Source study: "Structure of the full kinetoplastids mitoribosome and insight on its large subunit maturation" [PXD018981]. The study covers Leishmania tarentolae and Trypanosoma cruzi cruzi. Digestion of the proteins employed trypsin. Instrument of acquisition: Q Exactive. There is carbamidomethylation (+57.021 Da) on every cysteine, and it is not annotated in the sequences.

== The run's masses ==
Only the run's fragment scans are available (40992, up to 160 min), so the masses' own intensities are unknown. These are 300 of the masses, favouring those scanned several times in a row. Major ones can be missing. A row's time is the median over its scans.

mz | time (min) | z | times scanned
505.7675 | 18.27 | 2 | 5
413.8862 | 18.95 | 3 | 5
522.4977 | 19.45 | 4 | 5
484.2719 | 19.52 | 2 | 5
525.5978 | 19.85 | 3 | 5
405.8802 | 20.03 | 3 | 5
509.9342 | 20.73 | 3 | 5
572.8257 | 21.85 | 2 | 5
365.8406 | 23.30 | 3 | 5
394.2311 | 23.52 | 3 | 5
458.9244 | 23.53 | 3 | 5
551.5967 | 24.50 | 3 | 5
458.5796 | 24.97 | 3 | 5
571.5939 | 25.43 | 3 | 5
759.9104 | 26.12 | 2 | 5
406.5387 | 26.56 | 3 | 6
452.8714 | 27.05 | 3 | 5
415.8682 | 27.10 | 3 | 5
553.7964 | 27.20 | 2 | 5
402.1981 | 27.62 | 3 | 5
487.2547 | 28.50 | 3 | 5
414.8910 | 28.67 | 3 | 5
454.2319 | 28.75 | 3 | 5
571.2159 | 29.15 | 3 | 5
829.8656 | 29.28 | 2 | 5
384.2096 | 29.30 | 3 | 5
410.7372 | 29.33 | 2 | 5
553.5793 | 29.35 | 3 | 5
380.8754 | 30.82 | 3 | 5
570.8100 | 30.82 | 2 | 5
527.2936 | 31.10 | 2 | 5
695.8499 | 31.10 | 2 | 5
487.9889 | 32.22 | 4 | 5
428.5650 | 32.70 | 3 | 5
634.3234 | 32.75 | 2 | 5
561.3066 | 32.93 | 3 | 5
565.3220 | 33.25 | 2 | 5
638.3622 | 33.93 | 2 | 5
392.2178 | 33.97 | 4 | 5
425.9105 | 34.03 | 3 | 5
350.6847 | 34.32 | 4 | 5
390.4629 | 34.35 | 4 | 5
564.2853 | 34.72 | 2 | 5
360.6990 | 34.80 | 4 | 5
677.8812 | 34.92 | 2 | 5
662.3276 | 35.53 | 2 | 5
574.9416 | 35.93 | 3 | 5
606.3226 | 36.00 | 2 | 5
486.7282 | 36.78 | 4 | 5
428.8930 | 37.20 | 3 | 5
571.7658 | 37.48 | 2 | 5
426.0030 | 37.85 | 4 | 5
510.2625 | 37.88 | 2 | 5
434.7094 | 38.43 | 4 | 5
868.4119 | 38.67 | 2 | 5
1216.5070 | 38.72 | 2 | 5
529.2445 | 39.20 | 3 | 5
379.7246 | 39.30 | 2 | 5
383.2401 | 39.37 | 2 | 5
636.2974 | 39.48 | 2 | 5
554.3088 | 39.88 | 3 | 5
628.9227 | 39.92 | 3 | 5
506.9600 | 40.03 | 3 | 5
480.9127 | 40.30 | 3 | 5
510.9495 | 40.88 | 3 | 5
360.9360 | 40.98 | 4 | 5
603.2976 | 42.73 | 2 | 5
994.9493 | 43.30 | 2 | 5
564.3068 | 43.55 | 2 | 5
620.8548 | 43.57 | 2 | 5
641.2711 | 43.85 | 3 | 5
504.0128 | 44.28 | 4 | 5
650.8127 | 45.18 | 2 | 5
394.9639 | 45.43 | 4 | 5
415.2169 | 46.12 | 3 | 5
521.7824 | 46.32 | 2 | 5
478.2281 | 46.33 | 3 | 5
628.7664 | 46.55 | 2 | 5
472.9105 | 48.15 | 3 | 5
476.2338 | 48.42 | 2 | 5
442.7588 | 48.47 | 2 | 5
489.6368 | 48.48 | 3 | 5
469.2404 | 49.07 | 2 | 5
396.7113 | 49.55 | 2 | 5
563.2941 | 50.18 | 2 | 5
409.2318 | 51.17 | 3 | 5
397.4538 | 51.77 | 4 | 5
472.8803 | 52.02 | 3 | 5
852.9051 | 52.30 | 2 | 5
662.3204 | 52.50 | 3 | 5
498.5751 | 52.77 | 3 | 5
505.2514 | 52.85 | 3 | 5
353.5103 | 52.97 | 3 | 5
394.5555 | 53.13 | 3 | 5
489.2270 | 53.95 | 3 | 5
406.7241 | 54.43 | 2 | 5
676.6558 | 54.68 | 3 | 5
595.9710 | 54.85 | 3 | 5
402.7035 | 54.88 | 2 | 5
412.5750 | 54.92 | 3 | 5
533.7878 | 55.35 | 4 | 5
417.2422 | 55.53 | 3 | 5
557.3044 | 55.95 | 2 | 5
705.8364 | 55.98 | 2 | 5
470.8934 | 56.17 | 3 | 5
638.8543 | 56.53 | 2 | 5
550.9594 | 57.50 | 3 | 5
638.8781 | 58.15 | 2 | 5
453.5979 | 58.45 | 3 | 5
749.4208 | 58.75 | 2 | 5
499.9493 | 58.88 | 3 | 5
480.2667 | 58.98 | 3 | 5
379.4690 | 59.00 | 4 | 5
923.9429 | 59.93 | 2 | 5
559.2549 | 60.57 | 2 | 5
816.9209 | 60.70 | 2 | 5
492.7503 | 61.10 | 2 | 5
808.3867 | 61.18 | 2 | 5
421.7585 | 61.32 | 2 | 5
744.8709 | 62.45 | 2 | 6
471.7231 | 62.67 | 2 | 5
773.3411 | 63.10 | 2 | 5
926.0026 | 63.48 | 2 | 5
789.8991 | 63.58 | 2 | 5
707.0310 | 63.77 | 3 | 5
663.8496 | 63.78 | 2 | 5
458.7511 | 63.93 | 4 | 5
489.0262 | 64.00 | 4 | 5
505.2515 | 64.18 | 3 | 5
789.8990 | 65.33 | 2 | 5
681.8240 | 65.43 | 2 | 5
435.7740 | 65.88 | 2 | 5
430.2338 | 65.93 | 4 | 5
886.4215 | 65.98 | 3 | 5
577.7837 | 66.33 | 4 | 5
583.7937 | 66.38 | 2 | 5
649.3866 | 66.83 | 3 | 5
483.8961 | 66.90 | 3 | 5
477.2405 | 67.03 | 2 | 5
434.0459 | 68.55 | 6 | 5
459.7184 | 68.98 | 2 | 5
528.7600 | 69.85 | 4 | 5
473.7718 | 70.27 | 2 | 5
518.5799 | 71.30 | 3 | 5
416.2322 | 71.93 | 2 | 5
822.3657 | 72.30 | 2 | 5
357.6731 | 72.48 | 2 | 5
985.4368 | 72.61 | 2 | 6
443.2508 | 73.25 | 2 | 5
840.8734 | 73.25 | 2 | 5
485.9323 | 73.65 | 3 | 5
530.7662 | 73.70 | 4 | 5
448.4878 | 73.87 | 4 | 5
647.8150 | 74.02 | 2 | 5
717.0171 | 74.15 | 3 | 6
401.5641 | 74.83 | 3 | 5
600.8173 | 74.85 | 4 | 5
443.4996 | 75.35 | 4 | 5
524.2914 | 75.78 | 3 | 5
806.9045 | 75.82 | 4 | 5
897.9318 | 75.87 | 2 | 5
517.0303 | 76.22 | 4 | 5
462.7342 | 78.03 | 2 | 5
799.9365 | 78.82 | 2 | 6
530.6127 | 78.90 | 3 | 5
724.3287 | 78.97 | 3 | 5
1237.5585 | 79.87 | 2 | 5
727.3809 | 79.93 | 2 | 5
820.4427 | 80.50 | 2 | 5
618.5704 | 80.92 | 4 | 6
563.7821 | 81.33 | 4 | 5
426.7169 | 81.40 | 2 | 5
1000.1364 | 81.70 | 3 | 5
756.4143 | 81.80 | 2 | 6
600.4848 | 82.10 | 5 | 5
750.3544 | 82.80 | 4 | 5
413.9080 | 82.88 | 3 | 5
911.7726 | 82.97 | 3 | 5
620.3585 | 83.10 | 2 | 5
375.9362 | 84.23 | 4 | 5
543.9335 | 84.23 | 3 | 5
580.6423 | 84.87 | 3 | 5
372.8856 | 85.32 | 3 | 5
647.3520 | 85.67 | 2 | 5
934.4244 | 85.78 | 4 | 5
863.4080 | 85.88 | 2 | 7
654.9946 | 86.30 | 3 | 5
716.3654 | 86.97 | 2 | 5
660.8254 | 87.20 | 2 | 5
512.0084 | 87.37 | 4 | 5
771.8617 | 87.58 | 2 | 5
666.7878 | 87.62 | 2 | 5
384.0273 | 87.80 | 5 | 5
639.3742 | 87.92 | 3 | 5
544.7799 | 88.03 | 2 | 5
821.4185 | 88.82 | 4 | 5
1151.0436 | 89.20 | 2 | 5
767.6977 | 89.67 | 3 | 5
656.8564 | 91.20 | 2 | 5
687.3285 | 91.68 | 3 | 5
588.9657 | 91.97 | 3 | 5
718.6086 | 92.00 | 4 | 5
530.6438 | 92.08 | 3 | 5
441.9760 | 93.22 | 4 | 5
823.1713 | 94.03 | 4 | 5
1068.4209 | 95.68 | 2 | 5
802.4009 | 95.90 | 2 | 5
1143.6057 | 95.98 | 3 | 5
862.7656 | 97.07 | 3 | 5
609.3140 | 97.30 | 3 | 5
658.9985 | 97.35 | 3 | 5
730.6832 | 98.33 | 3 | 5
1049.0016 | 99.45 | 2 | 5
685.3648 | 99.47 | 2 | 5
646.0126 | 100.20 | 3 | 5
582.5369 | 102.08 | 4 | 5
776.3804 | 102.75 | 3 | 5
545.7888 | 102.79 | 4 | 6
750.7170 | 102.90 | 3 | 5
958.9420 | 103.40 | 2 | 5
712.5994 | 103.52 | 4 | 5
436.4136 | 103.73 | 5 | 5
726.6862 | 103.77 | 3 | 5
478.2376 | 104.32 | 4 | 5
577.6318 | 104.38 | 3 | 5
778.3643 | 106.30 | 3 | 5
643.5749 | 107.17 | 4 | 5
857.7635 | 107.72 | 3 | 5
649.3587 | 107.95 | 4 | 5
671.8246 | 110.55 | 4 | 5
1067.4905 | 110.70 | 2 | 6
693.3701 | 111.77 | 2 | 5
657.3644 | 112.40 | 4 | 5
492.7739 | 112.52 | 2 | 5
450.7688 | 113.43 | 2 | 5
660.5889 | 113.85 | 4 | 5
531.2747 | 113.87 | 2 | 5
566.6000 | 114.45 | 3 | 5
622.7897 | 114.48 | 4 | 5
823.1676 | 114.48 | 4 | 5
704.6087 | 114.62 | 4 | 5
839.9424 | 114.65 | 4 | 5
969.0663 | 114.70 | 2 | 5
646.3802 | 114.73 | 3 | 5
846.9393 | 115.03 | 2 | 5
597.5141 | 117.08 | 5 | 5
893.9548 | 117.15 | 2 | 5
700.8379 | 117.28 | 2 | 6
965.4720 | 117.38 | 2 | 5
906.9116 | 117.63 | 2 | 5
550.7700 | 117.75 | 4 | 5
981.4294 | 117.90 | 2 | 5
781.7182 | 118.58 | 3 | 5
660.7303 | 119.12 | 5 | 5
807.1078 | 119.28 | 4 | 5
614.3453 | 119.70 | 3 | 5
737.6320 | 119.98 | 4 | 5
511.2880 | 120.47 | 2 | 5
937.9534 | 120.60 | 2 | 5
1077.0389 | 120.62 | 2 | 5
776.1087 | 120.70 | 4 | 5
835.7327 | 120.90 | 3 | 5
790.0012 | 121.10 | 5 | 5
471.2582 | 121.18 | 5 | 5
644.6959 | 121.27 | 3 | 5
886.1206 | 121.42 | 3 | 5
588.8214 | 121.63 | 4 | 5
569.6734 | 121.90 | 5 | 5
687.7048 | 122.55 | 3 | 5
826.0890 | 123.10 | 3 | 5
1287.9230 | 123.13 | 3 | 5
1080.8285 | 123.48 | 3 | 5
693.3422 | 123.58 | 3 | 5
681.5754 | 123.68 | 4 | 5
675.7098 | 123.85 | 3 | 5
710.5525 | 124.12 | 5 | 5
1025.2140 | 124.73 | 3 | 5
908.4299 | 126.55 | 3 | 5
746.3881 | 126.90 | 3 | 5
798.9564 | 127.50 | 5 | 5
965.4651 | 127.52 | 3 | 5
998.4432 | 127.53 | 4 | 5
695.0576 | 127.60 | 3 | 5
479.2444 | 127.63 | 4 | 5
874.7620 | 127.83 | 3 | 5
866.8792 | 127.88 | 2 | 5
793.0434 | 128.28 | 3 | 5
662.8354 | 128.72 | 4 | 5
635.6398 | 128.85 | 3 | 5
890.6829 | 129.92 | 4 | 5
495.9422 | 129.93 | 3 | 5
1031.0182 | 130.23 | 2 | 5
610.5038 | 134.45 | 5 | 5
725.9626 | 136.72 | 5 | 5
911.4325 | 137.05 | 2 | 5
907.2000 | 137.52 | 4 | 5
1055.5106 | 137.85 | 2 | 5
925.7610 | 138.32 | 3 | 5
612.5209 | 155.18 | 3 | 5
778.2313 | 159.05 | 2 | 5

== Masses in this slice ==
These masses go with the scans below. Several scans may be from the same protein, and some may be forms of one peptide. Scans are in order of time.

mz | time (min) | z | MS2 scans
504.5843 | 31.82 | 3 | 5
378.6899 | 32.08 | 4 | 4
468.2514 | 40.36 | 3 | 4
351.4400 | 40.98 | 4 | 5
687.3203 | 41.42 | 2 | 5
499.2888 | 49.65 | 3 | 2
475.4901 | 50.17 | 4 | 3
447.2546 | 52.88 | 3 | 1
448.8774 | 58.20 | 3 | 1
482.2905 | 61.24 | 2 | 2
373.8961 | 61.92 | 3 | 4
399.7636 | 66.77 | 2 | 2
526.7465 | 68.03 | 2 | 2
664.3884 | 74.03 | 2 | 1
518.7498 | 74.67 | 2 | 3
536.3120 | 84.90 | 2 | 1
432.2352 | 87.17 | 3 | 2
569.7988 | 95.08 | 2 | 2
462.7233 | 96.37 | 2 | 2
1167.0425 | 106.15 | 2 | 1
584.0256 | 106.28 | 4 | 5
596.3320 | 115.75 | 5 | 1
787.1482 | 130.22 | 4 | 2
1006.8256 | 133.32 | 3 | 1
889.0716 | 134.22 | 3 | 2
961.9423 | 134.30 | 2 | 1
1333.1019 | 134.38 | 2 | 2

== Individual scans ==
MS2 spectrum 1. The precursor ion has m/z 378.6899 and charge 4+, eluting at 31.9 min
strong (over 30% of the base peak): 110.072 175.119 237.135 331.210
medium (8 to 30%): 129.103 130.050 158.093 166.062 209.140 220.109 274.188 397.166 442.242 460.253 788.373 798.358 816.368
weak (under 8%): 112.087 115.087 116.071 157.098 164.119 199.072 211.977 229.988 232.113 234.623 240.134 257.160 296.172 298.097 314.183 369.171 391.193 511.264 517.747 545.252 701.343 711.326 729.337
Peaks accounted for: {"y1 +R": 175.119, "y2 +V": 274.188, "y3 +G": 331.210, "y4 +E": 460.253, "b2 +VH": 237.135, "b3 +C": 397.166, "b6++ +VER": 391.193, "y1-NH3": 158.093, "y2-NH3": 257.160, "y3-NH3": 314.183, "y4-H2O": 442.242, "b9-H2O++": 517.747, "a2": 209.140, "a3": 369.171, "int GV-CO": 129.103, "int GV": 157.098, "int HC": 298.097, "int CVER": 545.252, "immonium H": 110.072, "immonium R-NH3": 112.087}
Call: VHCVERPSSEGVR
Chance of being right: 0.99
Not ruled out: none
Protein: Mitochondrial RNA binding complex 1 subunit (LtaPh_3327400, A0A640KWS6)

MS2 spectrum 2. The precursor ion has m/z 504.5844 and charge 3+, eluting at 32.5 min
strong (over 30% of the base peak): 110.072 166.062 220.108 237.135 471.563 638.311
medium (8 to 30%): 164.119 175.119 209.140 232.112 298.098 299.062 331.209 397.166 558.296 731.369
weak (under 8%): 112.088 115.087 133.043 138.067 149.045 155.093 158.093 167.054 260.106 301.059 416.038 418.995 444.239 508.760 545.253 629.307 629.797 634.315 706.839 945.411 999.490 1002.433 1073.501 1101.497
The same neutral mass as scan 1, in a different charge state. Shared peaks include that scan's b2, b3, y1 and y3.
Peaks accounted for: {"y1 +R": 175.119, "y3 +GV": 331.209, "y6 +SSE": 634.315, "y7 +P": 731.369, "y8++ +R": 444.239, "y9++ +E": 508.760, "y10++ +V": 558.296, "y11++ +C": 638.311, "y12++ +H": 706.839, "y12+++": 471.563, "b2 +VH": 237.135, "b3 +C": 397.166, "y1-NH3": 158.093, "y9-NH3": 999.490, "y11-H2O++": 629.307, "y11-NH3++": 629.797, "a2": 209.140, "int CV-CO": 232.112, "int CV": 260.106, "int HC": 298.098, "int CVER": 545.253, "immonium H": 110.072, "immonium R-NH3": 112.088, "immonium C(cam)": 133.043}
Call: VHCVERPSSEGVR
Chance of being right: 0.99
Not ruled out: none
Protein: Mitochondrial RNA binding complex 1 subunit (LtaPh_3327400, A0A640KWS6)

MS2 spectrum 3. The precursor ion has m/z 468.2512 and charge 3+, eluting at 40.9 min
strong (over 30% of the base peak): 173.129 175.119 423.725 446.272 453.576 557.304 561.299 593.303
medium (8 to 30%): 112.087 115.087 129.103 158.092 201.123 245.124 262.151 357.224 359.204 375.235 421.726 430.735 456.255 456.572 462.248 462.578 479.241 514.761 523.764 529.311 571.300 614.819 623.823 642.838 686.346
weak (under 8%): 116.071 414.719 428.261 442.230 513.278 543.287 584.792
Peaks accounted for: {"y1 +R": 175.119, "y2 +S": 262.151, "y3 +L": 375.235, "y4 +A": 446.272, "y5 +D": 561.299, "y6++ +R": 359.204, "y7++ +E": 423.725, "y9++ +AE": 523.764, "b2 +TV": 201.123, "b3 +R": 357.224, "b4 +A": 428.261, "b5 +E": 557.304, "b6 +E": 686.346, "b7++ +R": 421.726, "b8++ +D": 479.241, "b9++ +A": 514.761, "b10++ +L": 571.300, "b11++ +S": 614.819, "y1-NH3": 158.092, "y2-NH3": 245.124, "y5-H2O": 543.287, "y7-H2O++": 414.719, "y10-NH3++": 593.303, "y11-NH3++": 642.838, "a2": 173.129, "a5": 529.311, "precursor-H2O+++": 462.248, "precursor-NH3+++": 462.578, "int VRAE": 456.255, "immonium R-NH3": 112.087}
Call: TVRAEERDALSR
Chance of being right: 0.99
Not ruled out: none
Protein: Mitochondrial RNA binding complex 1 subunit (LtaPh_3327400, A0A640KWS6)

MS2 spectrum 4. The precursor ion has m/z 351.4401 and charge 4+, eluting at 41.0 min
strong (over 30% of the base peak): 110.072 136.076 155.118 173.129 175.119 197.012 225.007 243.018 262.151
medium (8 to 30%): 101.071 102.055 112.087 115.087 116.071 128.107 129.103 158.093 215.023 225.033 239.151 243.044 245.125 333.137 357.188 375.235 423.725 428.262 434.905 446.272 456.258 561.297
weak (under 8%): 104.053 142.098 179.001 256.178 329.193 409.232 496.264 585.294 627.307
Same neutral mass as scan 3, at another charge and at about the same time. Recurring here: scan 3's b4, y1, y2, y3, y4, y5 and y7++.
Peaks accounted for: {"y1 +R": 175.119, "y2 +S": 262.151, "y3 +L": 375.235, "y4 +A": 446.272, "y5 +D": 561.297, "y7++ +ER": 423.725, "b4": 428.262, "y1-NH3": 158.093, "y2-NH3": 245.125, "a2": 173.129, "int VR": 256.178, "int RAE": 357.188, "int VRAE": 456.258, "immonium E": 102.055, "immonium R-NH3": 112.087}
Call: TVRAEERDALSR
Chance of being right: 0.99
Not ruled out: none
Protein: Mitochondrial RNA binding complex 1 subunit (LtaPh_3327400, A0A640KWS6)

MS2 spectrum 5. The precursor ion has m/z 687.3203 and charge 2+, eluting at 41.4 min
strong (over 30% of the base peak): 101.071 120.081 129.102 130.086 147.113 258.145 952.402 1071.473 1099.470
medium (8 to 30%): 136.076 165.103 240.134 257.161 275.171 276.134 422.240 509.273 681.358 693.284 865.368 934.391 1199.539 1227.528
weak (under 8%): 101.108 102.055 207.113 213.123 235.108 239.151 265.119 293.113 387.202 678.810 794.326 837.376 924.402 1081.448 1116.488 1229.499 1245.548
Peaks accounted for: {"y1 +K": 147.113, "y2 +Q": 275.171, "y3 +F": 422.240, "y4 +S": 509.273, "y6 +TA": 681.358, "b2 +YE": 293.113, "b5 +RED": 693.284, "b6 +T": 794.326, "b7 +A": 865.368, "b8 +S": 952.402, "b9 +F": 1099.470, "b10 +Q": 1227.528, "y1-H2O": 129.102, "y1-NH3": 130.086, "y2-H2O": 257.161, "y2-NH3": 258.145, "b8-H2O": 934.391, "a2": 265.119, "a7": 837.376, "a8": 924.402, "a9": 1071.473, "a10": 1199.539, "precursor-NH3++": 678.810, "int SF-CO": 207.113, "int SF": 235.108, "int FQ": 276.134, "immonium Q": 101.071, "immonium K": 101.108, "immonium E": 102.055, "immonium F": 120.081, "immonium Y": 136.076}
Call: YEREDTASFQK
Chance of being right: 0.99
Not ruled out: none
Protein: Mitochondrial RNA binding complex 1 subunit (LtaPh_3327400, A0A640KWS6)

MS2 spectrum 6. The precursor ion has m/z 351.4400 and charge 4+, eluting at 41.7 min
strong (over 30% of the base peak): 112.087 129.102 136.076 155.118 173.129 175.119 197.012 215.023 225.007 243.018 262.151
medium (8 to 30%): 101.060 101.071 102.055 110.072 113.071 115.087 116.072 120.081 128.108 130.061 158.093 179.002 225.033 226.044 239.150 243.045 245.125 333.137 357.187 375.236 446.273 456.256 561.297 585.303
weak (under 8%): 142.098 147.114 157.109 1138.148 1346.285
Same precursor as scan 4. The peaks in common include scan 4's y1, y2, y3, y4 and y5.
Peaks accounted for: {"y1 +R": 175.119, "y2 +S": 262.151, "y3 +L": 375.236, "y4 +A": 446.273, "y5 +D": 561.297, "y1-H2O": 157.109, "y1-NH3": 158.093, "y2-NH3": 245.125, "a2": 173.129, "int RAE": 357.187, "int VRAE": 456.256, "immonium E": 102.055, "immonium R-NH3": 112.087}
Call: TVRAEERDALSR
Chance of being right: 0.90
Not ruled out: none
Protein: Mitochondrial RNA binding complex 1 subunit (LtaPh_3327400, A0A640KWS6)

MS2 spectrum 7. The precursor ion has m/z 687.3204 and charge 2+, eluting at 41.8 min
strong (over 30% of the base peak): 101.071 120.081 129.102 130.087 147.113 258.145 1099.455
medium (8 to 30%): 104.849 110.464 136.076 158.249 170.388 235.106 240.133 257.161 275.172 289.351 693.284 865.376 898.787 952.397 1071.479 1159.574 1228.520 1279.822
The same precursor as scan 5 and at about the same time. Recurring here: that scan's b5, b7, b8, b9, y1 and y2.
Peaks accounted for: {"y1 +K": 147.113, "y2 +Q": 275.172, "b5": 693.284, "b7 +TA": 865.376, "b8 +S": 952.397, "b9 +F": 1099.455, "y1-H2O": 129.102, "y1-NH3": 130.087, "y2-H2O": 257.161, "y2-NH3": 258.145, "a9": 1071.479, "int SF": 235.106, "immonium Q": 101.071, "immonium F": 120.081, "immonium Y": 136.076}
Call: YEREDTASFQK
Chance of being right: 0.99
Not ruled out: none
Protein: Mitochondrial RNA binding complex 1 subunit (LtaPh_3327400, A0A640KWS6)

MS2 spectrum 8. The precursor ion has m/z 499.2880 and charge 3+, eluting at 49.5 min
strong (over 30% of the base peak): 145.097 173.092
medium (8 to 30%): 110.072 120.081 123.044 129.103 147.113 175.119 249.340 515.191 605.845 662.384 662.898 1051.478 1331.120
Peaks accounted for: {"y1 +R": 175.119, "y9++": 605.845, "y10++ +L": 662.384, "b2 +TA": 173.092, "a2": 145.097, "immonium H": 110.072, "immonium F": 120.081}
Call: TALEFHKQPLRR
Chance of being right: 0.90
Not ruled out: none
Protein: Mitochondrial RNA binding complex 1 subunit (LtaPh_3327400, A0A640KWS6)

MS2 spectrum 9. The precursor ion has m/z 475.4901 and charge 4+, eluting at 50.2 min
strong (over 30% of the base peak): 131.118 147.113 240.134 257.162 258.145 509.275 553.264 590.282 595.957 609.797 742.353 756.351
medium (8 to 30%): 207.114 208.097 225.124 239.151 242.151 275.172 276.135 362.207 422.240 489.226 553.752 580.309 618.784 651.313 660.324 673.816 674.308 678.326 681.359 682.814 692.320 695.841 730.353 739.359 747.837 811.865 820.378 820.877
Against scan 5, the neutral mass is about 525.31 Da heavier. Recurring here: that scan's y1, y2, y3, y4 and y6.
Peaks accounted for: {"y1 +K": 147.113, "y2 +Q": 275.172, "y3 +F": 422.240, "y4 +S": 509.275, "y5 +A": 580.309, "y6 +T": 681.359, "y13+++": 553.264, "y14+++ +Q": 595.957, "b2 +LQ": 242.151, "b9++": 609.797, "b10++ +T": 660.324, "b11++ +A": 695.841, "b12++ +S": 739.359, "y2-H2O": 257.162, "y2-NH3": 258.145, "y11-H2O++": 678.326, "b2-NH3": 225.124, "b10-H2O++": 651.313, "b12-H2O++": 730.353, "int FQ": 276.135}
Call: LQQRYEREDTASFQK
Chance of being right: 0.99
Not ruled out: none
Protein: Mitochondrial RNA binding complex 1 subunit (LtaPh_3327400, A0A640KWS6)

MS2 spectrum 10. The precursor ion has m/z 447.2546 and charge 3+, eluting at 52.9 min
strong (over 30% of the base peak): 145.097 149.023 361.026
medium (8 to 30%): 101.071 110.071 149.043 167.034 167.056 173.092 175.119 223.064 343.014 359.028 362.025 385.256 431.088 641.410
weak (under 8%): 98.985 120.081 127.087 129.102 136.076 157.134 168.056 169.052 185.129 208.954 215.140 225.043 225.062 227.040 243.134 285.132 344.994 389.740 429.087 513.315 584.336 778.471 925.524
Compared with scan 8, this peptide measures about 156.10 Da lighter. Shared peaks include that scan's b2 and y1. Shifted by that mass, divided by the ion's charge: that scan's y10++ to 584.336 (y9++ here).
Peaks accounted for: {"y1 +R": 175.119, "y3 +PL": 385.256, "y4 +Q": 513.315, "y5 +K": 641.410, "y6 +H": 778.471, "y6++": 389.740, "y9++ +LEF": 584.336, "b2 +TA": 173.092, "a2": 145.097, "immonium Q": 101.071, "immonium H": 110.071, "immonium F": 120.081}
Call: TALEFHKQPLR
Chance of being right: 0.99
Not ruled out: none
Protein: Mitochondrial RNA binding complex 1 subunit (LtaPh_3327400, A0A640KWS6)

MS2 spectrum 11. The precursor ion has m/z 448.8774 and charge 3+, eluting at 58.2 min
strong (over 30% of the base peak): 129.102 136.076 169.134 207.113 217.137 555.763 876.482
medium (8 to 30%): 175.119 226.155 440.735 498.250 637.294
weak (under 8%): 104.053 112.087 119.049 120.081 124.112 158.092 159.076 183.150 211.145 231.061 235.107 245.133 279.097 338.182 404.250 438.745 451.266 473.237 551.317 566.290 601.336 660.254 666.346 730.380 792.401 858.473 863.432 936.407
Peaks accounted for: {"y1 +R": 175.119, "y2 +Y": 338.182, "y3 +I": 451.266, "y4 +D": 566.290, "y7++ +ASR": 440.735, "y8++ +D": 498.250, "y9++ +D": 555.763, "y10++ +Y": 637.294, "b2 +AY": 235.107, "y1-NH3": 158.092, "y6-NH3": 792.401, "y7-NH3": 863.432, "a2": 207.113, "int AS": 159.076, "int DD": 231.061, "int YD": 279.097, "immonium R-NH3": 112.087, "immonium Y": 136.076}
Call: AYDDASRDIYR
Chance of being right: 0.99
Not ruled out: none
Protein: Mitochondrial RNA binding complex 1 subunit (LtaPh_3327400, A0A640KWS6)

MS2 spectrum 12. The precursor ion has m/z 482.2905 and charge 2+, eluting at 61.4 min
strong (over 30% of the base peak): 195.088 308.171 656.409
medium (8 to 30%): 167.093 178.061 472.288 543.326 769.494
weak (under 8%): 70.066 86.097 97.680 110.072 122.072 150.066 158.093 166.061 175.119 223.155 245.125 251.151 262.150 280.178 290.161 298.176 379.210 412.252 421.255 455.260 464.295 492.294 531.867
Peaks accounted for: {"y1 +R": 175.119, "y2 +S": 262.150, "y4 +PL": 472.288, "y5 +A": 543.326, "y6 +L": 656.409, "y7 +L": 769.494, "b2 +GH": 195.088, "b3 +L": 308.171, "b4 +L": 421.255, "b5 +A": 492.294, "y1-NH3": 158.093, "y2-NH3": 245.125, "y4-NH3": 455.260, "b3-H2O": 290.161, "a2": 167.093, "a3": 280.178, "a5": 464.295, "int HL-CO": 223.155, "int HL": 251.151, "int PLS": 298.176, "immonium P": 70.066, "immonium L/I": 86.097, "immonium H": 110.072}
Call: GHLLAPLSR
Chance of being right: 0.99
Not ruled out: none
Protein: Mitochondrial RNA binding complex 1 subunit (LtaPh_3327400, A0A640KWS6)

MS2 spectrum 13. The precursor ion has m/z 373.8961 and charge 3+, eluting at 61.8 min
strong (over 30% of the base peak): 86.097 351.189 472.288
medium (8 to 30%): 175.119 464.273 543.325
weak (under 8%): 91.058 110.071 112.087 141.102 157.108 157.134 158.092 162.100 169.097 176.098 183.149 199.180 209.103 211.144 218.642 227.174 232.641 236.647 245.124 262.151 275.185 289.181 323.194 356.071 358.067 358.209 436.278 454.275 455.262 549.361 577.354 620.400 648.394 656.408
Compared with scan 12, this peptide measures about 156.10 Da heavier. Shared peaks include that scan's y1, y2, y4, y5 and y6. Moved by the same mass: scan 12's b2 to 351.189 (b3 here), b3 to 464.273 (b4 here), b4 to 577.354 (b5 here), b5 to 648.394 (b6 here).
Peaks accounted for: {"y1 +R": 175.119, "y2 +S": 262.151, "y4 +PL": 472.288, "y4++": 236.647, "y5 +A": 543.325, "y6 +L": 656.408, "b3 +RGH": 351.189, "b3++": 176.098, "b4 +L": 464.273, "b4++": 232.641, "b5 +L": 577.354, "b5++": 289.181, "b6 +A": 648.394, "y1-H2O": 157.108, "y1-NH3": 158.092, "y2-NH3": 245.124, "y3-NH3": 358.209, "y4-H2O": 454.275, "y4-NH3": 455.262, "a3": 323.194, "a4": 436.278, "a5": 549.361, "a6": 620.400, "int AP-CO": 141.102, "int AP": 169.097, "int PL-CO": 183.149, "int LL-CO": 199.180, "int PL": 211.144, "int LL": 227.174, "immonium L/I": 86.097, "immonium H": 110.071, "immonium R-NH3": 112.087}
Call: RGHLLAPLSR
Chance of being right: 0.99
Not ruled out: none
Protein: Mitochondrial RNA binding complex 1 subunit (LtaPh_3327400, A0A640KWS6)

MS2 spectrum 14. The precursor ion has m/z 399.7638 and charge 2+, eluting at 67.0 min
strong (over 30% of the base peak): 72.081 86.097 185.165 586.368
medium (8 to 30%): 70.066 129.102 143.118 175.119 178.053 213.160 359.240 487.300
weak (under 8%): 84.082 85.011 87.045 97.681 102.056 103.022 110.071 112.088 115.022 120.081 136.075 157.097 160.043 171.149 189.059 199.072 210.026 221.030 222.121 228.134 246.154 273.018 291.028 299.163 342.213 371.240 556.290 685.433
Peaks accounted for: {"y1 +R": 175.119, "y2 +A": 246.154, "y3 +L": 359.240, "y4 +Q": 487.300, "y5 +V": 586.368, "y6 +V": 685.433, "b2 +LV": 213.160, "y3-NH3": 342.213, "a2": 185.165, "int VQ": 228.134, "immonium V": 72.081, "immonium L/I": 86.097, "immonium R-NH3": 112.088}
Call: LVVQLAR
Chance of being right: 0.99
Not ruled out: none
Protein: Mitochondrial RNA binding complex 1 subunit (LtaPh_3327400, A0A640KWS6)

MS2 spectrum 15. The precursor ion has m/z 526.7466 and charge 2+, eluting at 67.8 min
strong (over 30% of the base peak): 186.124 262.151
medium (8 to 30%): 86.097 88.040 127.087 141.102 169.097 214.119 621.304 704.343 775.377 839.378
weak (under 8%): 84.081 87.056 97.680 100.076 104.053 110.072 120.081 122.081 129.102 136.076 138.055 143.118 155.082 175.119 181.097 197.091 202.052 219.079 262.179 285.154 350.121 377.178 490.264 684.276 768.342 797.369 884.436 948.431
Peaks accounted for: {"y1 +R": 175.119, "y2 +S": 262.151, "y3 +D": 377.178, "y4 +I": 490.264, "y5 +M": 621.304, "y6 +M(+15.99)": 768.342, "y7 +A": 839.378, "b2 +NV": 214.119, "b3 +A": 285.154, "y6-CH4SO": 704.343, "y7-CH4SO": 775.377, "b2-NH3": 197.091, "a1": 87.056, "a2": 186.124, "int AM(+15.99)": 219.079, "int AM(+15.99)M": 350.121, "immonium L/I": 86.097, "immonium D": 88.040, "immonium M": 104.053}
Call: NVAM(+15.99)MIDSR
Chance of being right: 0.98
Not ruled out: none
Protein: Mitochondrial RNA binding complex 1 subunit (LtaPh_3327400, A0A640KWS6)

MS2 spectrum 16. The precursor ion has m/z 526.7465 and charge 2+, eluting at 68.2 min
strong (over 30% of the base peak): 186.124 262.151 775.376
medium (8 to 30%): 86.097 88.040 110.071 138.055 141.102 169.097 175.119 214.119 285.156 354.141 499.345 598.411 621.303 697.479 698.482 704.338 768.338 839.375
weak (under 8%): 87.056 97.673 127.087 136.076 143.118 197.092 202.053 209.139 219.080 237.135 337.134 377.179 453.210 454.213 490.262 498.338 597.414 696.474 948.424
The same precursor as scan 15 and at about the same time. The peaks in common include scan 15's b3, y1, y2, y3, y4, y5, y6 and y7.
Peaks accounted for: {"y1 +R": 175.119, "y2 +S": 262.151, "y3 +D": 377.179, "y4 +I": 490.262, "y5 +M": 621.303, "y6 +M(+15.99)": 768.338, "y7 +A": 839.375, "b2 +NV": 214.119, "b3 +A": 285.156, "y6-CH4SO": 704.338, "y7-CH4SO": 775.376, "b2-NH3": 197.092, "a1": 87.056, "a2": 186.124, "int AM(+15.99)": 219.080, "immonium L/I": 86.097, "immonium D": 88.040}
Call: NVAM(+15.99)MIDSR
Chance of being right: 0.98
Not ruled out: none
Protein: Mitochondrial RNA binding complex 1 subunit (LtaPh_3327400, A0A640KWS6)
Probably co-isolated: TDHVVPLLR [z=2] - b3 354.141, b4 453.210, y4 498.338, y6 696.474

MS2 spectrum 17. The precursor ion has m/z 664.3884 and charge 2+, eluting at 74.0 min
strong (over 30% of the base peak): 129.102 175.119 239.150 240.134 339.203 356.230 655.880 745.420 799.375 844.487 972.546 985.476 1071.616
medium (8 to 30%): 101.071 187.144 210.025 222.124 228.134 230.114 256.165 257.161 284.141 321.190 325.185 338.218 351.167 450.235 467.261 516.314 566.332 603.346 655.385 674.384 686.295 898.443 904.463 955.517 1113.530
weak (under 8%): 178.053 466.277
Peaks accounted for: {"y1 +R": 175.119, "y4 +LLD": 516.314, "y5 +S": 603.346, "y6 +A": 674.384, "y7 +A": 745.420, "y8 +V": 844.487, "y9 +Q": 972.546, "y10 +V": 1071.616, "b2 +QK": 257.161, "b3 +V": 356.230, "y9-NH3": 955.517, "b2-H2O": 239.150, "b2-NH3": 240.134, "b3-H2O": 338.218, "b3-NH3": 339.203, "b4-H2O": 466.277, "b4-NH3": 467.261, "b5-NH3": 566.332, "a1": 101.071, "precursor-H2O++": 655.385, "precursor-NH3++": 655.880, "int VQ": 228.134, "int AAS": 230.114}
Call: QKVQVAASLLDR
Chance of being right: 0.99
Not ruled out: none
Protein: Mitochondrial RNA binding complex 1 subunit (LtaPh_3327400, A0A640KWS6)
Probably co-isolated: ITQSVICTYSR [z=2] - y5 686.295, y6 799.375, y7 898.443, y8 985.476, y9 1113.530

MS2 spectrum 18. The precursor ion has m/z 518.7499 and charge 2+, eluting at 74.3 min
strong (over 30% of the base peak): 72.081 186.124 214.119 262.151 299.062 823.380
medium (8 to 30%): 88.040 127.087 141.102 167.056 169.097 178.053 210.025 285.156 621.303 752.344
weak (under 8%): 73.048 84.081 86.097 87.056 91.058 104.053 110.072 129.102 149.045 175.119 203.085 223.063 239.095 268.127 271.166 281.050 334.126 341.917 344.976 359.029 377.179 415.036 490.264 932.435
Relative to scan 16, this peptide measures about 15.99 Da lighter. Recurring here: that scan's b2, b3, y1, y2, y3, y4 and y5. Shifted by that mass: that scan's y6 to 752.344, y7 to 823.380.
Peaks accounted for: {"y1 +R": 175.119, "y2 +S": 262.151, "y3 +D": 377.179, "y4 +I": 490.264, "y5 +M": 621.303, "y6 +M": 752.344, "y7 +A": 823.380, "b2 +NV": 214.119, "b3 +A": 285.156, "b3-NH3": 268.127, "a1": 87.056, "a2": 186.124, "int AM": 203.085, "int AMM": 334.126, "immonium V": 72.081, "immonium L/I": 86.097, "immonium D": 88.040, "immonium M": 104.053}
Call: NVAMMIDSR
Chance of being right: 0.99
Not ruled out: none
Protein: Mitochondrial RNA binding complex 1 subunit (LtaPh_3327400, A0A640KWS6)

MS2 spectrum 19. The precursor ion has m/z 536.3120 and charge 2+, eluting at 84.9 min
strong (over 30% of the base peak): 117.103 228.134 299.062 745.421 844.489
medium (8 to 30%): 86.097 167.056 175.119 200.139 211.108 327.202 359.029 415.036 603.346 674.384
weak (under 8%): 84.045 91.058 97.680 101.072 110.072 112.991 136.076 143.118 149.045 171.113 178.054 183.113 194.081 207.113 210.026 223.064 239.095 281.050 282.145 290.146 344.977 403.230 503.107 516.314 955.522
Against scan 17, the neutral mass is about 256.15 Da lighter. Recurring here: that scan's y1, y4, y5, y6, y7 and y8.
Peaks accounted for: {"y1 +R": 175.119, "y2 +D": 290.146, "y3 +L": 403.230, "y4 +L": 516.314, "y5 +S": 603.346, "y6 +A": 674.384, "y7 +A": 745.421, "y8 +V": 844.489, "b2 +VQ": 228.134, "b3 +V": 327.202, "y9-NH3": 955.522, "b2-NH3": 211.108, "a2": 200.139, "int VA-CO": 143.118, "int VA": 171.113, "immonium Q-NH3": 84.045, "immonium L/I": 86.097, "immonium Q": 101.072}
Call: VQVAASLLDR
Chance of being right: 0.99
Not ruled out: none
Protein: Mitochondrial RNA binding complex 1 subunit (LtaPh_3327400, A0A640KWS6)

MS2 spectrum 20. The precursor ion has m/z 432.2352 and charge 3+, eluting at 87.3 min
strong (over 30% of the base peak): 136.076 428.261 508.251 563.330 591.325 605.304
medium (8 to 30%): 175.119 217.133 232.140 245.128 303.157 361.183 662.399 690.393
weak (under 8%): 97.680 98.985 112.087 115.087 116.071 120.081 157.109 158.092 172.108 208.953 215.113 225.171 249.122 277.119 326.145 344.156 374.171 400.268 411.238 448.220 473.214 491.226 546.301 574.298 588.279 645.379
Peaks accounted for: {"y1 +R": 175.119, "y2 +G": 232.140, "y3 +E": 361.183, "y4 +F": 508.251, "y5 +P": 605.304, "y5++": 303.157, "b4": 428.261, "b5 +Y": 591.325, "b6 +V": 690.393, "y1-H2O": 157.109, "y1-NH3": 158.092, "y2-NH3": 215.113, "y3-NH3": 344.156, "y4-NH3": 491.226, "y5-NH3": 588.279, "b4-NH3": 411.238, "b5-NH3": 574.298, "a4": 400.268, "a5": 563.330, "a6": 662.399, "int PF-CO": 217.133, "int PF": 245.128, "int FE-CO": 249.122, "int FE": 277.119, "int PFE": 374.171, "immonium R-NH3": 112.087, "immonium F": 120.081, "immonium Y": 136.076}
Call: RLSAYVPFEGR
Chance of being right: 0.99
Not ruled out: none
Protein: Mitochondrial RNA binding complex 1 subunit (LtaPh_3327400, A0A640KWS6)

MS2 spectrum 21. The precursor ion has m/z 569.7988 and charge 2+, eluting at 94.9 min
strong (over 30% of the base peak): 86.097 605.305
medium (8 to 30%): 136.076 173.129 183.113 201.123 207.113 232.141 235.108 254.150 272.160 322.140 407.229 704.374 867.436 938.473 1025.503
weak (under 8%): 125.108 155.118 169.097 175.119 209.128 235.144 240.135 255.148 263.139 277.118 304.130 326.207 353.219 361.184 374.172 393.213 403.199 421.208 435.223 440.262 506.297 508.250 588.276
Relative to scan 20, the neutral mass is about 156.10 Da lighter. The peaks in common include scan 20's y1, y2, y3, y4 and y5. Shifted by that mass: scan 20's b4 to 272.160 (b3 here), b5 to 435.223 (b4 here).
Peaks accounted for: {"y1 +R": 175.119, "y2 +G": 232.141, "y3 +E": 361.184, "y4 +F": 508.250, "y5 +P": 605.305, "y6 +V": 704.374, "y7 +Y": 867.436, "y8 +A": 938.473, "y9 +S": 1025.503, "b2 +LS": 201.123, "b3 +A": 272.160, "b4 +Y": 435.223, "y5-NH3": 588.276, "b2-H2O": 183.113, "b3-H2O": 254.150, "a2": 173.129, "a4": 407.229, "int AY-CO": 207.113, "int AY": 235.108, "int YV-CO": 235.144, "int YV": 263.139, "int FE": 277.118, "int SAY-H2O": 304.130, "int SAY": 322.140, "int PFE": 374.172, "int SAYV": 421.208, "immonium L/I": 86.097, "immonium Y": 136.076}
Call: LSAYVPFEGR
Chance of being right: 0.99
Not ruled out: none
Protein: Mitochondrial RNA binding complex 1 subunit (LtaPh_3327400, A0A640KWS6)

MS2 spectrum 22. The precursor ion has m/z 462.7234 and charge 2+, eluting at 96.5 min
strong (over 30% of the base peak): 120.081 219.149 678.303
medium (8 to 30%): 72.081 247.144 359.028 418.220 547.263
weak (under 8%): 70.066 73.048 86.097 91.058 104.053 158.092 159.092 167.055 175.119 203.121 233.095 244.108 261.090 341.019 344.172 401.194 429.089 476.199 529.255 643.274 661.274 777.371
Peaks accounted for: {"y1 +R": 175.119, "y3 +GW": 418.220, "y4 +E": 547.263, "y5 +M": 678.303, "y6 +V": 777.371, "b2 +FV": 247.144, "y1-NH3": 158.092, "y2-NH3": 344.172, "y3-NH3": 401.194, "y4-H2O": 529.255, "y5-NH3": 661.274, "a2": 219.149, "int ME-CO": 233.095, "int GW": 244.108, "int ME": 261.090, "immonium V": 72.081, "immonium M": 104.053, "immonium F": 120.081, "immonium W": 159.092}
Call: FVMEGWR
Chance of being right: 0.99
Not ruled out: none
Protein: Mitochondrial RNA binding complex 1 subunit (LtaPh_3327400, A0A640KWS6)

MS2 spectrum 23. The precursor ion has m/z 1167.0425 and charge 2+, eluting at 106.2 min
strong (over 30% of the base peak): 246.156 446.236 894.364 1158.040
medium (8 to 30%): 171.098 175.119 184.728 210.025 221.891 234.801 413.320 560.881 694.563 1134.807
Peaks accounted for: {"y1 +R": 175.119, "y2 +A": 246.156, "y4 +AE": 446.236, "b8": 894.364, "precursor-H2O++": 1158.040}
Call: AYDDASRDIYRVGFEEAEAR
Chance of being right: 0.60
Not ruled out: none
Protein: Mitochondrial RNA binding complex 1 subunit (LtaPh_3327400, A0A640KWS6), if the peptide is right

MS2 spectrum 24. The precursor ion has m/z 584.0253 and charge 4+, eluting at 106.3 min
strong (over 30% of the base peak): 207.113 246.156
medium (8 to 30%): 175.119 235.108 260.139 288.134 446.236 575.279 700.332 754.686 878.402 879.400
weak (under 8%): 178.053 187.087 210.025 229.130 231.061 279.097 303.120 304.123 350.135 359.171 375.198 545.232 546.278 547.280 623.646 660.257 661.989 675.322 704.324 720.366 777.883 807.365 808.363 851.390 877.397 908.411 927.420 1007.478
Peaks accounted for: {"y1 +R": 175.119, "y2 +A": 246.156, "y3 +E": 375.198, "y4 +A": 446.236, "y5 +E": 575.279, "y6 +E": 704.324, "y7 +F": 851.390, "y8 +G": 908.411, "y9 +V": 1007.478, "y12++ +IYR": 720.366, "y13++ +D": 777.883, "y16+++ +ASR": 623.646, "y17+++ +D": 661.989, "y18+++ +D": 700.332, "y19+++ +Y": 754.686, "b2 +AY": 235.108, "b3 +D": 350.135, "y2-NH3": 229.130, "a2": 207.113, "int DD": 231.061, "int YD": 279.097}
Call: AYDDASRDIYRVGFEEAEAR
Chance of being right: 0.99
Not ruled out: none
Protein: Mitochondrial RNA binding complex 1 subunit (LtaPh_3327400, A0A640KWS6)

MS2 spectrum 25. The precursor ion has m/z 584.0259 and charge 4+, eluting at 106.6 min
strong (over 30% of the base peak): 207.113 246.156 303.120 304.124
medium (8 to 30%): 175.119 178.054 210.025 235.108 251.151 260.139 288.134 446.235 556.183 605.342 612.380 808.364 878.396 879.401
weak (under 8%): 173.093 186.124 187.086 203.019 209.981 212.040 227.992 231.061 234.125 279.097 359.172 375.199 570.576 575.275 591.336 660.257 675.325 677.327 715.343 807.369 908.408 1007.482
The same precursor as scan 24 and at about the same time. Recurring here: scan 24's b2, y1, y2, y3, y4, y5, y8 and y9.
Peaks accounted for: {"y1 +R": 175.119, "y2 +A": 246.156, "y3 +E": 375.199, "y4 +A": 446.235, "y5 +E": 575.275, "y8 +GFE": 908.408, "y9 +V": 1007.482, "b2 +AY": 235.108, "a2": 207.113}
Call: AYDDASRDIYRVGFEEAEAR
Chance of being right: 0.90
Not ruled out: none
Protein: Mitochondrial RNA binding complex 1 subunit (LtaPh_3327400, A0A640KWS6)

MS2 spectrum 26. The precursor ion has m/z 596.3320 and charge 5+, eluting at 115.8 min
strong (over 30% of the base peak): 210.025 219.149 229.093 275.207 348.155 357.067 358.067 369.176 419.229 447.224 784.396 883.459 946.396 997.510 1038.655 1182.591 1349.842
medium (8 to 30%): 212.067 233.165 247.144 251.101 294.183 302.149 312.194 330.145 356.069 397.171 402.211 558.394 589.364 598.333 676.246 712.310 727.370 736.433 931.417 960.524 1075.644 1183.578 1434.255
Peaks accounted for: {"y2 +KK": 275.207, "y5 +ALV": 558.394, "y9": 1038.655, "y12 +PTL": 1349.842, "b4": 402.211, "b6 +PV": 598.333, "b7 +E": 727.370, "b8 +G": 784.396, "b9 +V": 883.459, "b10 +N": 997.510, "b12 +NA": 1182.591, "int PTL-H2O": 294.183, "int PTL": 312.194, "int PSY-H2O": 330.145, "int PSY": 348.155, "int PSYV": 447.224}
Call: SSARPVEGVNNAPSYVPTLPHFVALVKK
Chance of being right: 0.90
Not ruled out: none
Protein: Mitochondrial RNA binding complex 1 subunit (LtaPh_3327400, A0A640KWS6)

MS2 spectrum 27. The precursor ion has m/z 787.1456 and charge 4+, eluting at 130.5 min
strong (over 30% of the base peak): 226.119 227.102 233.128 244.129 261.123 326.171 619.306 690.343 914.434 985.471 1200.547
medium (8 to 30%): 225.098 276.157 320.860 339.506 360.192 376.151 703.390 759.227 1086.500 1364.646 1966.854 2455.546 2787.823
Peaks accounted for: {"y2 +EK": 276.157, "y7": 619.306, "y10 +SHA": 914.434, "y11 +A": 985.471, "y12 +T": 1086.500, "y13 +N": 1200.547, "b2 +KD": 244.129, "b6": 690.343, "b2-H2O": 226.119, "b2-NH3": 227.102, "int SH": 225.098, "int PY-CO": 233.128, "int PY": 261.123, "int PEV": 326.171, "int PYV": 360.192, "int DPY": 376.151}
Call: KDPYVSFLSHVALPEVYNTASHAGAGASEK
Chance of being right: 0.90
Not ruled out: none
Protein: Mitochondrial RNA binding complex 1 subunit (LtaPh_3327400, A0A640KWS6)

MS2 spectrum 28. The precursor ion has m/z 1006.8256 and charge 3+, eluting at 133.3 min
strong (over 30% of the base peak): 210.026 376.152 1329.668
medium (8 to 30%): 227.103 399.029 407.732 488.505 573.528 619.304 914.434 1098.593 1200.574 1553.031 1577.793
Peaks accounted for: {"y7": 619.304, "y10 +SHA": 914.434, "y13 +NTA": 1200.574, "b3 +DPY": 376.152, "b12": 1329.668}
Call: DPYVSFLSHVALPEVYNTASHAGAGASEK selected as M+1
Chance of being right: 0.55
Not ruled out: none
Protein: Mitochondrial RNA binding complex 1 subunit (LtaPh_3327400, A0A640KWS6), if the peptide is right

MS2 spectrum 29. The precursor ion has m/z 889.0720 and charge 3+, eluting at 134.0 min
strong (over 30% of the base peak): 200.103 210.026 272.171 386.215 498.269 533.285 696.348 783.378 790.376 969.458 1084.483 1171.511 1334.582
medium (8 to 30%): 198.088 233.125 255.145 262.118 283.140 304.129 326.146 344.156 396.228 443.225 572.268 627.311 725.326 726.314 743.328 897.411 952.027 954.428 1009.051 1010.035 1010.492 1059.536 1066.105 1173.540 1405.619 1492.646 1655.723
Peaks accounted for: {"y2 +PR": 272.171, "y3 +N": 386.215, "y4 +F": 533.285, "y5 +Y": 696.348, "y6 +S": 783.378, "y7 +W": 969.458, "y8 +D": 1084.483, "y9 +S": 1171.511, "y10 +Y": 1334.582, "y11 +A": 1405.619, "y12 +S": 1492.646, "y13 +Y": 1655.723, "b4": 344.156, "b5 +V": 443.225, "b6 +E": 572.268, "b8 +GN": 743.328, "b10 +PG": 897.411, "b11 +L": 1010.492, "b12 +Y": 1173.540, "y2-NH3": 255.145, "b3-H2O": 198.088, "b4-H2O": 326.146, "b8-H2O": 725.326, "b8-NH3": 726.314, "int AQ": 200.103, "int FN": 262.118}
Call: GSAQVEGNPGLYSAYSDWSYFNPR
Chance of being right: 0.99
Not ruled out: none
Protein: Mitochondrial RNA binding complex 1 subunit (LtaPh_3327400, A0A640KWS6)

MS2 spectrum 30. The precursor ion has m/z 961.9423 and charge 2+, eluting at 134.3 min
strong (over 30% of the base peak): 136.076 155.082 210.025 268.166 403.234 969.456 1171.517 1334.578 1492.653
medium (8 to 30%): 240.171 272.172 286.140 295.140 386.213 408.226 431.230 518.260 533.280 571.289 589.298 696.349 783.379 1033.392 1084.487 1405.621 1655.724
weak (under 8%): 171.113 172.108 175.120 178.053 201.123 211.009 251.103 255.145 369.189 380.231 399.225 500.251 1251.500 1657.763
Relative to scan 29, this peptide measures about 742.32 Da lighter. Shared peaks include that scan's y6, y7, y8, y9, y10, y11, y12 and y13. Moved by the same mass: that scan's b10 to 155.082 (b2 here), b11 to 268.166 (b3 here).
Peaks accounted for: {"y1 +R": 175.120, "y2 +P": 272.172, "y3 +N": 386.213, "y4 +F": 533.280, "y5 +Y": 696.349, "y6 +S": 783.379, "y7 +W": 969.456, "y8 +D": 1084.487, "y9 +S": 1171.517, "y10 +Y": 1334.578, "y11 +A": 1405.621, "y12 +S": 1492.653, "y13 +Y": 1655.724, "b2 +PG": 155.082, "b3 +L": 268.166, "b4 +Y": 431.230, "b5 +S": 518.260, "b6 +A": 589.298, "y2-NH3": 255.145, "y3-NH3": 369.189, "b5-H2O": 500.251, "b6-H2O": 571.289, "a3": 240.171, "a4": 403.234, "int GL": 171.113, "int YS": 251.103, "immonium Y": 136.076}
Call: PGLYSAYSDWSYFNPR
Chance of being right: 0.99
Not ruled out: none
Protein: Mitochondrial RNA binding complex 1 subunit (LtaPh_3327400, A0A640KWS6)

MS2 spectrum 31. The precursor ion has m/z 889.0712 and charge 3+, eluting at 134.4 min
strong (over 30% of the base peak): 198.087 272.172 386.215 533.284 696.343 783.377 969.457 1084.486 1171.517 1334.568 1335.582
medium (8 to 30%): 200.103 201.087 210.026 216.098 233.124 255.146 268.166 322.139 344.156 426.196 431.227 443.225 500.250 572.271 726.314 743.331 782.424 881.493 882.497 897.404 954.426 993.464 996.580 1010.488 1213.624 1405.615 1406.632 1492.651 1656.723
Same precursor as scan 29 and at about the same time. The peaks in common include scan 29's y5, y6, y7, y8, y9, y10, y11 and y12.
Peaks accounted for: {"y2 +PR": 272.172, "y3 +N": 386.215, "y4 +F": 533.284, "y5 +Y": 696.343, "y6 +S": 783.377, "y7 +W": 969.457, "y8 +D": 1084.486, "y9 +S": 1171.517, "y10 +Y": 1334.568, "y11 +A": 1405.615, "y12 +S": 1492.651, "b3 +GSA": 216.098, "b4 +Q": 344.156, "b5 +V": 443.225, "b6 +E": 572.271, "b8 +GN": 743.331, "b10 +PG": 897.404, "b11 +L": 1010.488, "y2-NH3": 255.146, "b3-H2O": 198.087, "b5-NH3": 426.196, "b11-NH3": 993.464, "int AQ": 200.103, "int PGL": 268.166, "int YSA": 322.139, "int PGLY": 431.227, "y10 13C": 1335.582}
Call: GSAQVEGNPGLYSAYSDWSYFNPR
Chance of being right: 0.99
Not ruled out: none
Protein: Mitochondrial RNA binding complex 1 subunit (LtaPh_3327400, A0A640KWS6)

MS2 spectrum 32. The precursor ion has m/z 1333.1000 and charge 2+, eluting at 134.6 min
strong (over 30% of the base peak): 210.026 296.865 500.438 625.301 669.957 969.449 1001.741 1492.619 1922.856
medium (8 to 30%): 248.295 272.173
Peaks accounted for: {"y2 +PR": 272.173, "y7": 969.449, "y16": 1922.856}
Call: GSAQVEGNPGLYSAYSDWSYFNPR
Chance of being right: 0.60
Not ruled out: none
Protein: Mitochondrial RNA binding complex 1 subunit (LtaPh_3327400, A0A640KWS6), if the peptide is right

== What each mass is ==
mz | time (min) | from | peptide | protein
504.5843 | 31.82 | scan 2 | VHCVERPSSEGVR | Mitochondrial RNA binding complex 1 subunit (A0A640KWS6)
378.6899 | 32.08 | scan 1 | VHCVERPSSEGVR | Mitochondrial RNA binding complex 1 subunit (A0A640KWS6)
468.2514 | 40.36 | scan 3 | TVRAEERDALSR | Mitochondrial RNA binding complex 1 subunit (A0A640KWS6)
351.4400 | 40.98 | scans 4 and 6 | TVRAEERDALSR | Mitochondrial RNA binding complex 1 subunit (A0A640KWS6)
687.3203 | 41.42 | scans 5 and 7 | YEREDTASFQK | Mitochondrial RNA binding complex 1 subunit (A0A640KWS6)
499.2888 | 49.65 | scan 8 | TALEFHKQPLRR | Mitochondrial RNA binding complex 1 subunit (A0A640KWS6)
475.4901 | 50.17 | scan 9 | LQQRYEREDTASFQK | Mitochondrial RNA binding complex 1 subunit (A0A640KWS6)
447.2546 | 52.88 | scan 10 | TALEFHKQPLR | Mitochondrial RNA binding complex 1 subunit (A0A640KWS6)
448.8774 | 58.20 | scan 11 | AYDDASRDIYR | Mitochondrial RNA binding complex 1 subunit (A0A640KWS6)
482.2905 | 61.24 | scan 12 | GHLLAPLSR | Mitochondrial RNA binding complex 1 subunit (A0A640KWS6)
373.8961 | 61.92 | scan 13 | RGHLLAPLSR | Mitochondrial RNA binding complex 1 subunit (A0A640KWS6)
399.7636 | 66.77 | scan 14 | LVVQLAR | Mitochondrial RNA binding complex 1 subunit (A0A640KWS6)
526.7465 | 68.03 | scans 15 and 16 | NVAM(+15.99)MIDSR | Mitochondrial RNA binding complex 1 subunit (A0A640KWS6)
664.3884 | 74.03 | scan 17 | QKVQVAASLLDR | Mitochondrial RNA binding complex 1 subunit (A0A640KWS6)
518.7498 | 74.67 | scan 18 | NVAMMIDSR | Mitochondrial RNA binding complex 1 subunit (A0A640KWS6)
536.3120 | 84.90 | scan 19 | VQVAASLLDR | Mitochondrial RNA binding complex 1 subunit (A0A640KWS6)
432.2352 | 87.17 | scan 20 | RLSAYVPFEGR | Mitochondrial RNA binding complex 1 subunit (A0A640KWS6)
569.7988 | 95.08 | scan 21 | LSAYVPFEGR | Mitochondrial RNA binding complex 1 subunit (A0A640KWS6)
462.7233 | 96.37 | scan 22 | FVMEGWR | Mitochondrial RNA binding complex 1 subunit (A0A640KWS6)
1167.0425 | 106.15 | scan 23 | AYDDASRDIYRVGFEEAEAR (uncertain) | Mitochondrial RNA binding complex 1 subunit (A0A640KWS6), if the peptide is right
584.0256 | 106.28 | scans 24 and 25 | AYDDASRDIYRVGFEEAEAR | Mitochondrial RNA binding complex 1 subunit (A0A640KWS6)
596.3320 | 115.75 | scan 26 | SSARPVEGVNNAPSYVPTLPHFVALVKK | Mitochondrial RNA binding complex 1 subunit (A0A640KWS6)
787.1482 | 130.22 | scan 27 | KDPYVSFLSHVALPEVYNTASHAGAGASEK | Mitochondrial RNA binding complex 1 subunit (A0A640KWS6)
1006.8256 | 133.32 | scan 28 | DPYVSFLSHVALPEVYNTASHAGAGASEK selected as M+1 (uncertain) | Mitochondrial RNA binding complex 1 subunit (A0A640KWS6), if the peptide is right
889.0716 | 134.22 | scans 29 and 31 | GSAQVEGNPGLYSAYSDWSYFNPR | Mitochondrial RNA binding complex 1 subunit (A0A640KWS6)
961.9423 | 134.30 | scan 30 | PGLYSAYSDWSYFNPR | Mitochondrial RNA binding complex 1 subunit (A0A640KWS6)
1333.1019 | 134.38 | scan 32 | GSAQVEGNPGLYSAYSDWSYFNPR (uncertain) | Mitochondrial RNA binding complex 1 subunit (A0A640KWS6), if the peptide is right

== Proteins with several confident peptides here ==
- Scans 1, 2, 3, 4, 5, 6, 7, 8, 9, 10, 11, 12, 13, 14, 15, 16, 17, 18, 19, 20, 21, 22, 24, 25, 26, 27, 29, 30 and 31: 21 peptides of Mitochondrial RNA binding complex 1 subunit (LtaPh_3327400, A0A640KWS6). These scans cover residues 580-598, 605-619, 623-658, 666-742, 748-754, 759-770, 774-805 and 810-820 of its 845 residues. Scans 23, 28 and 32 may belong here too.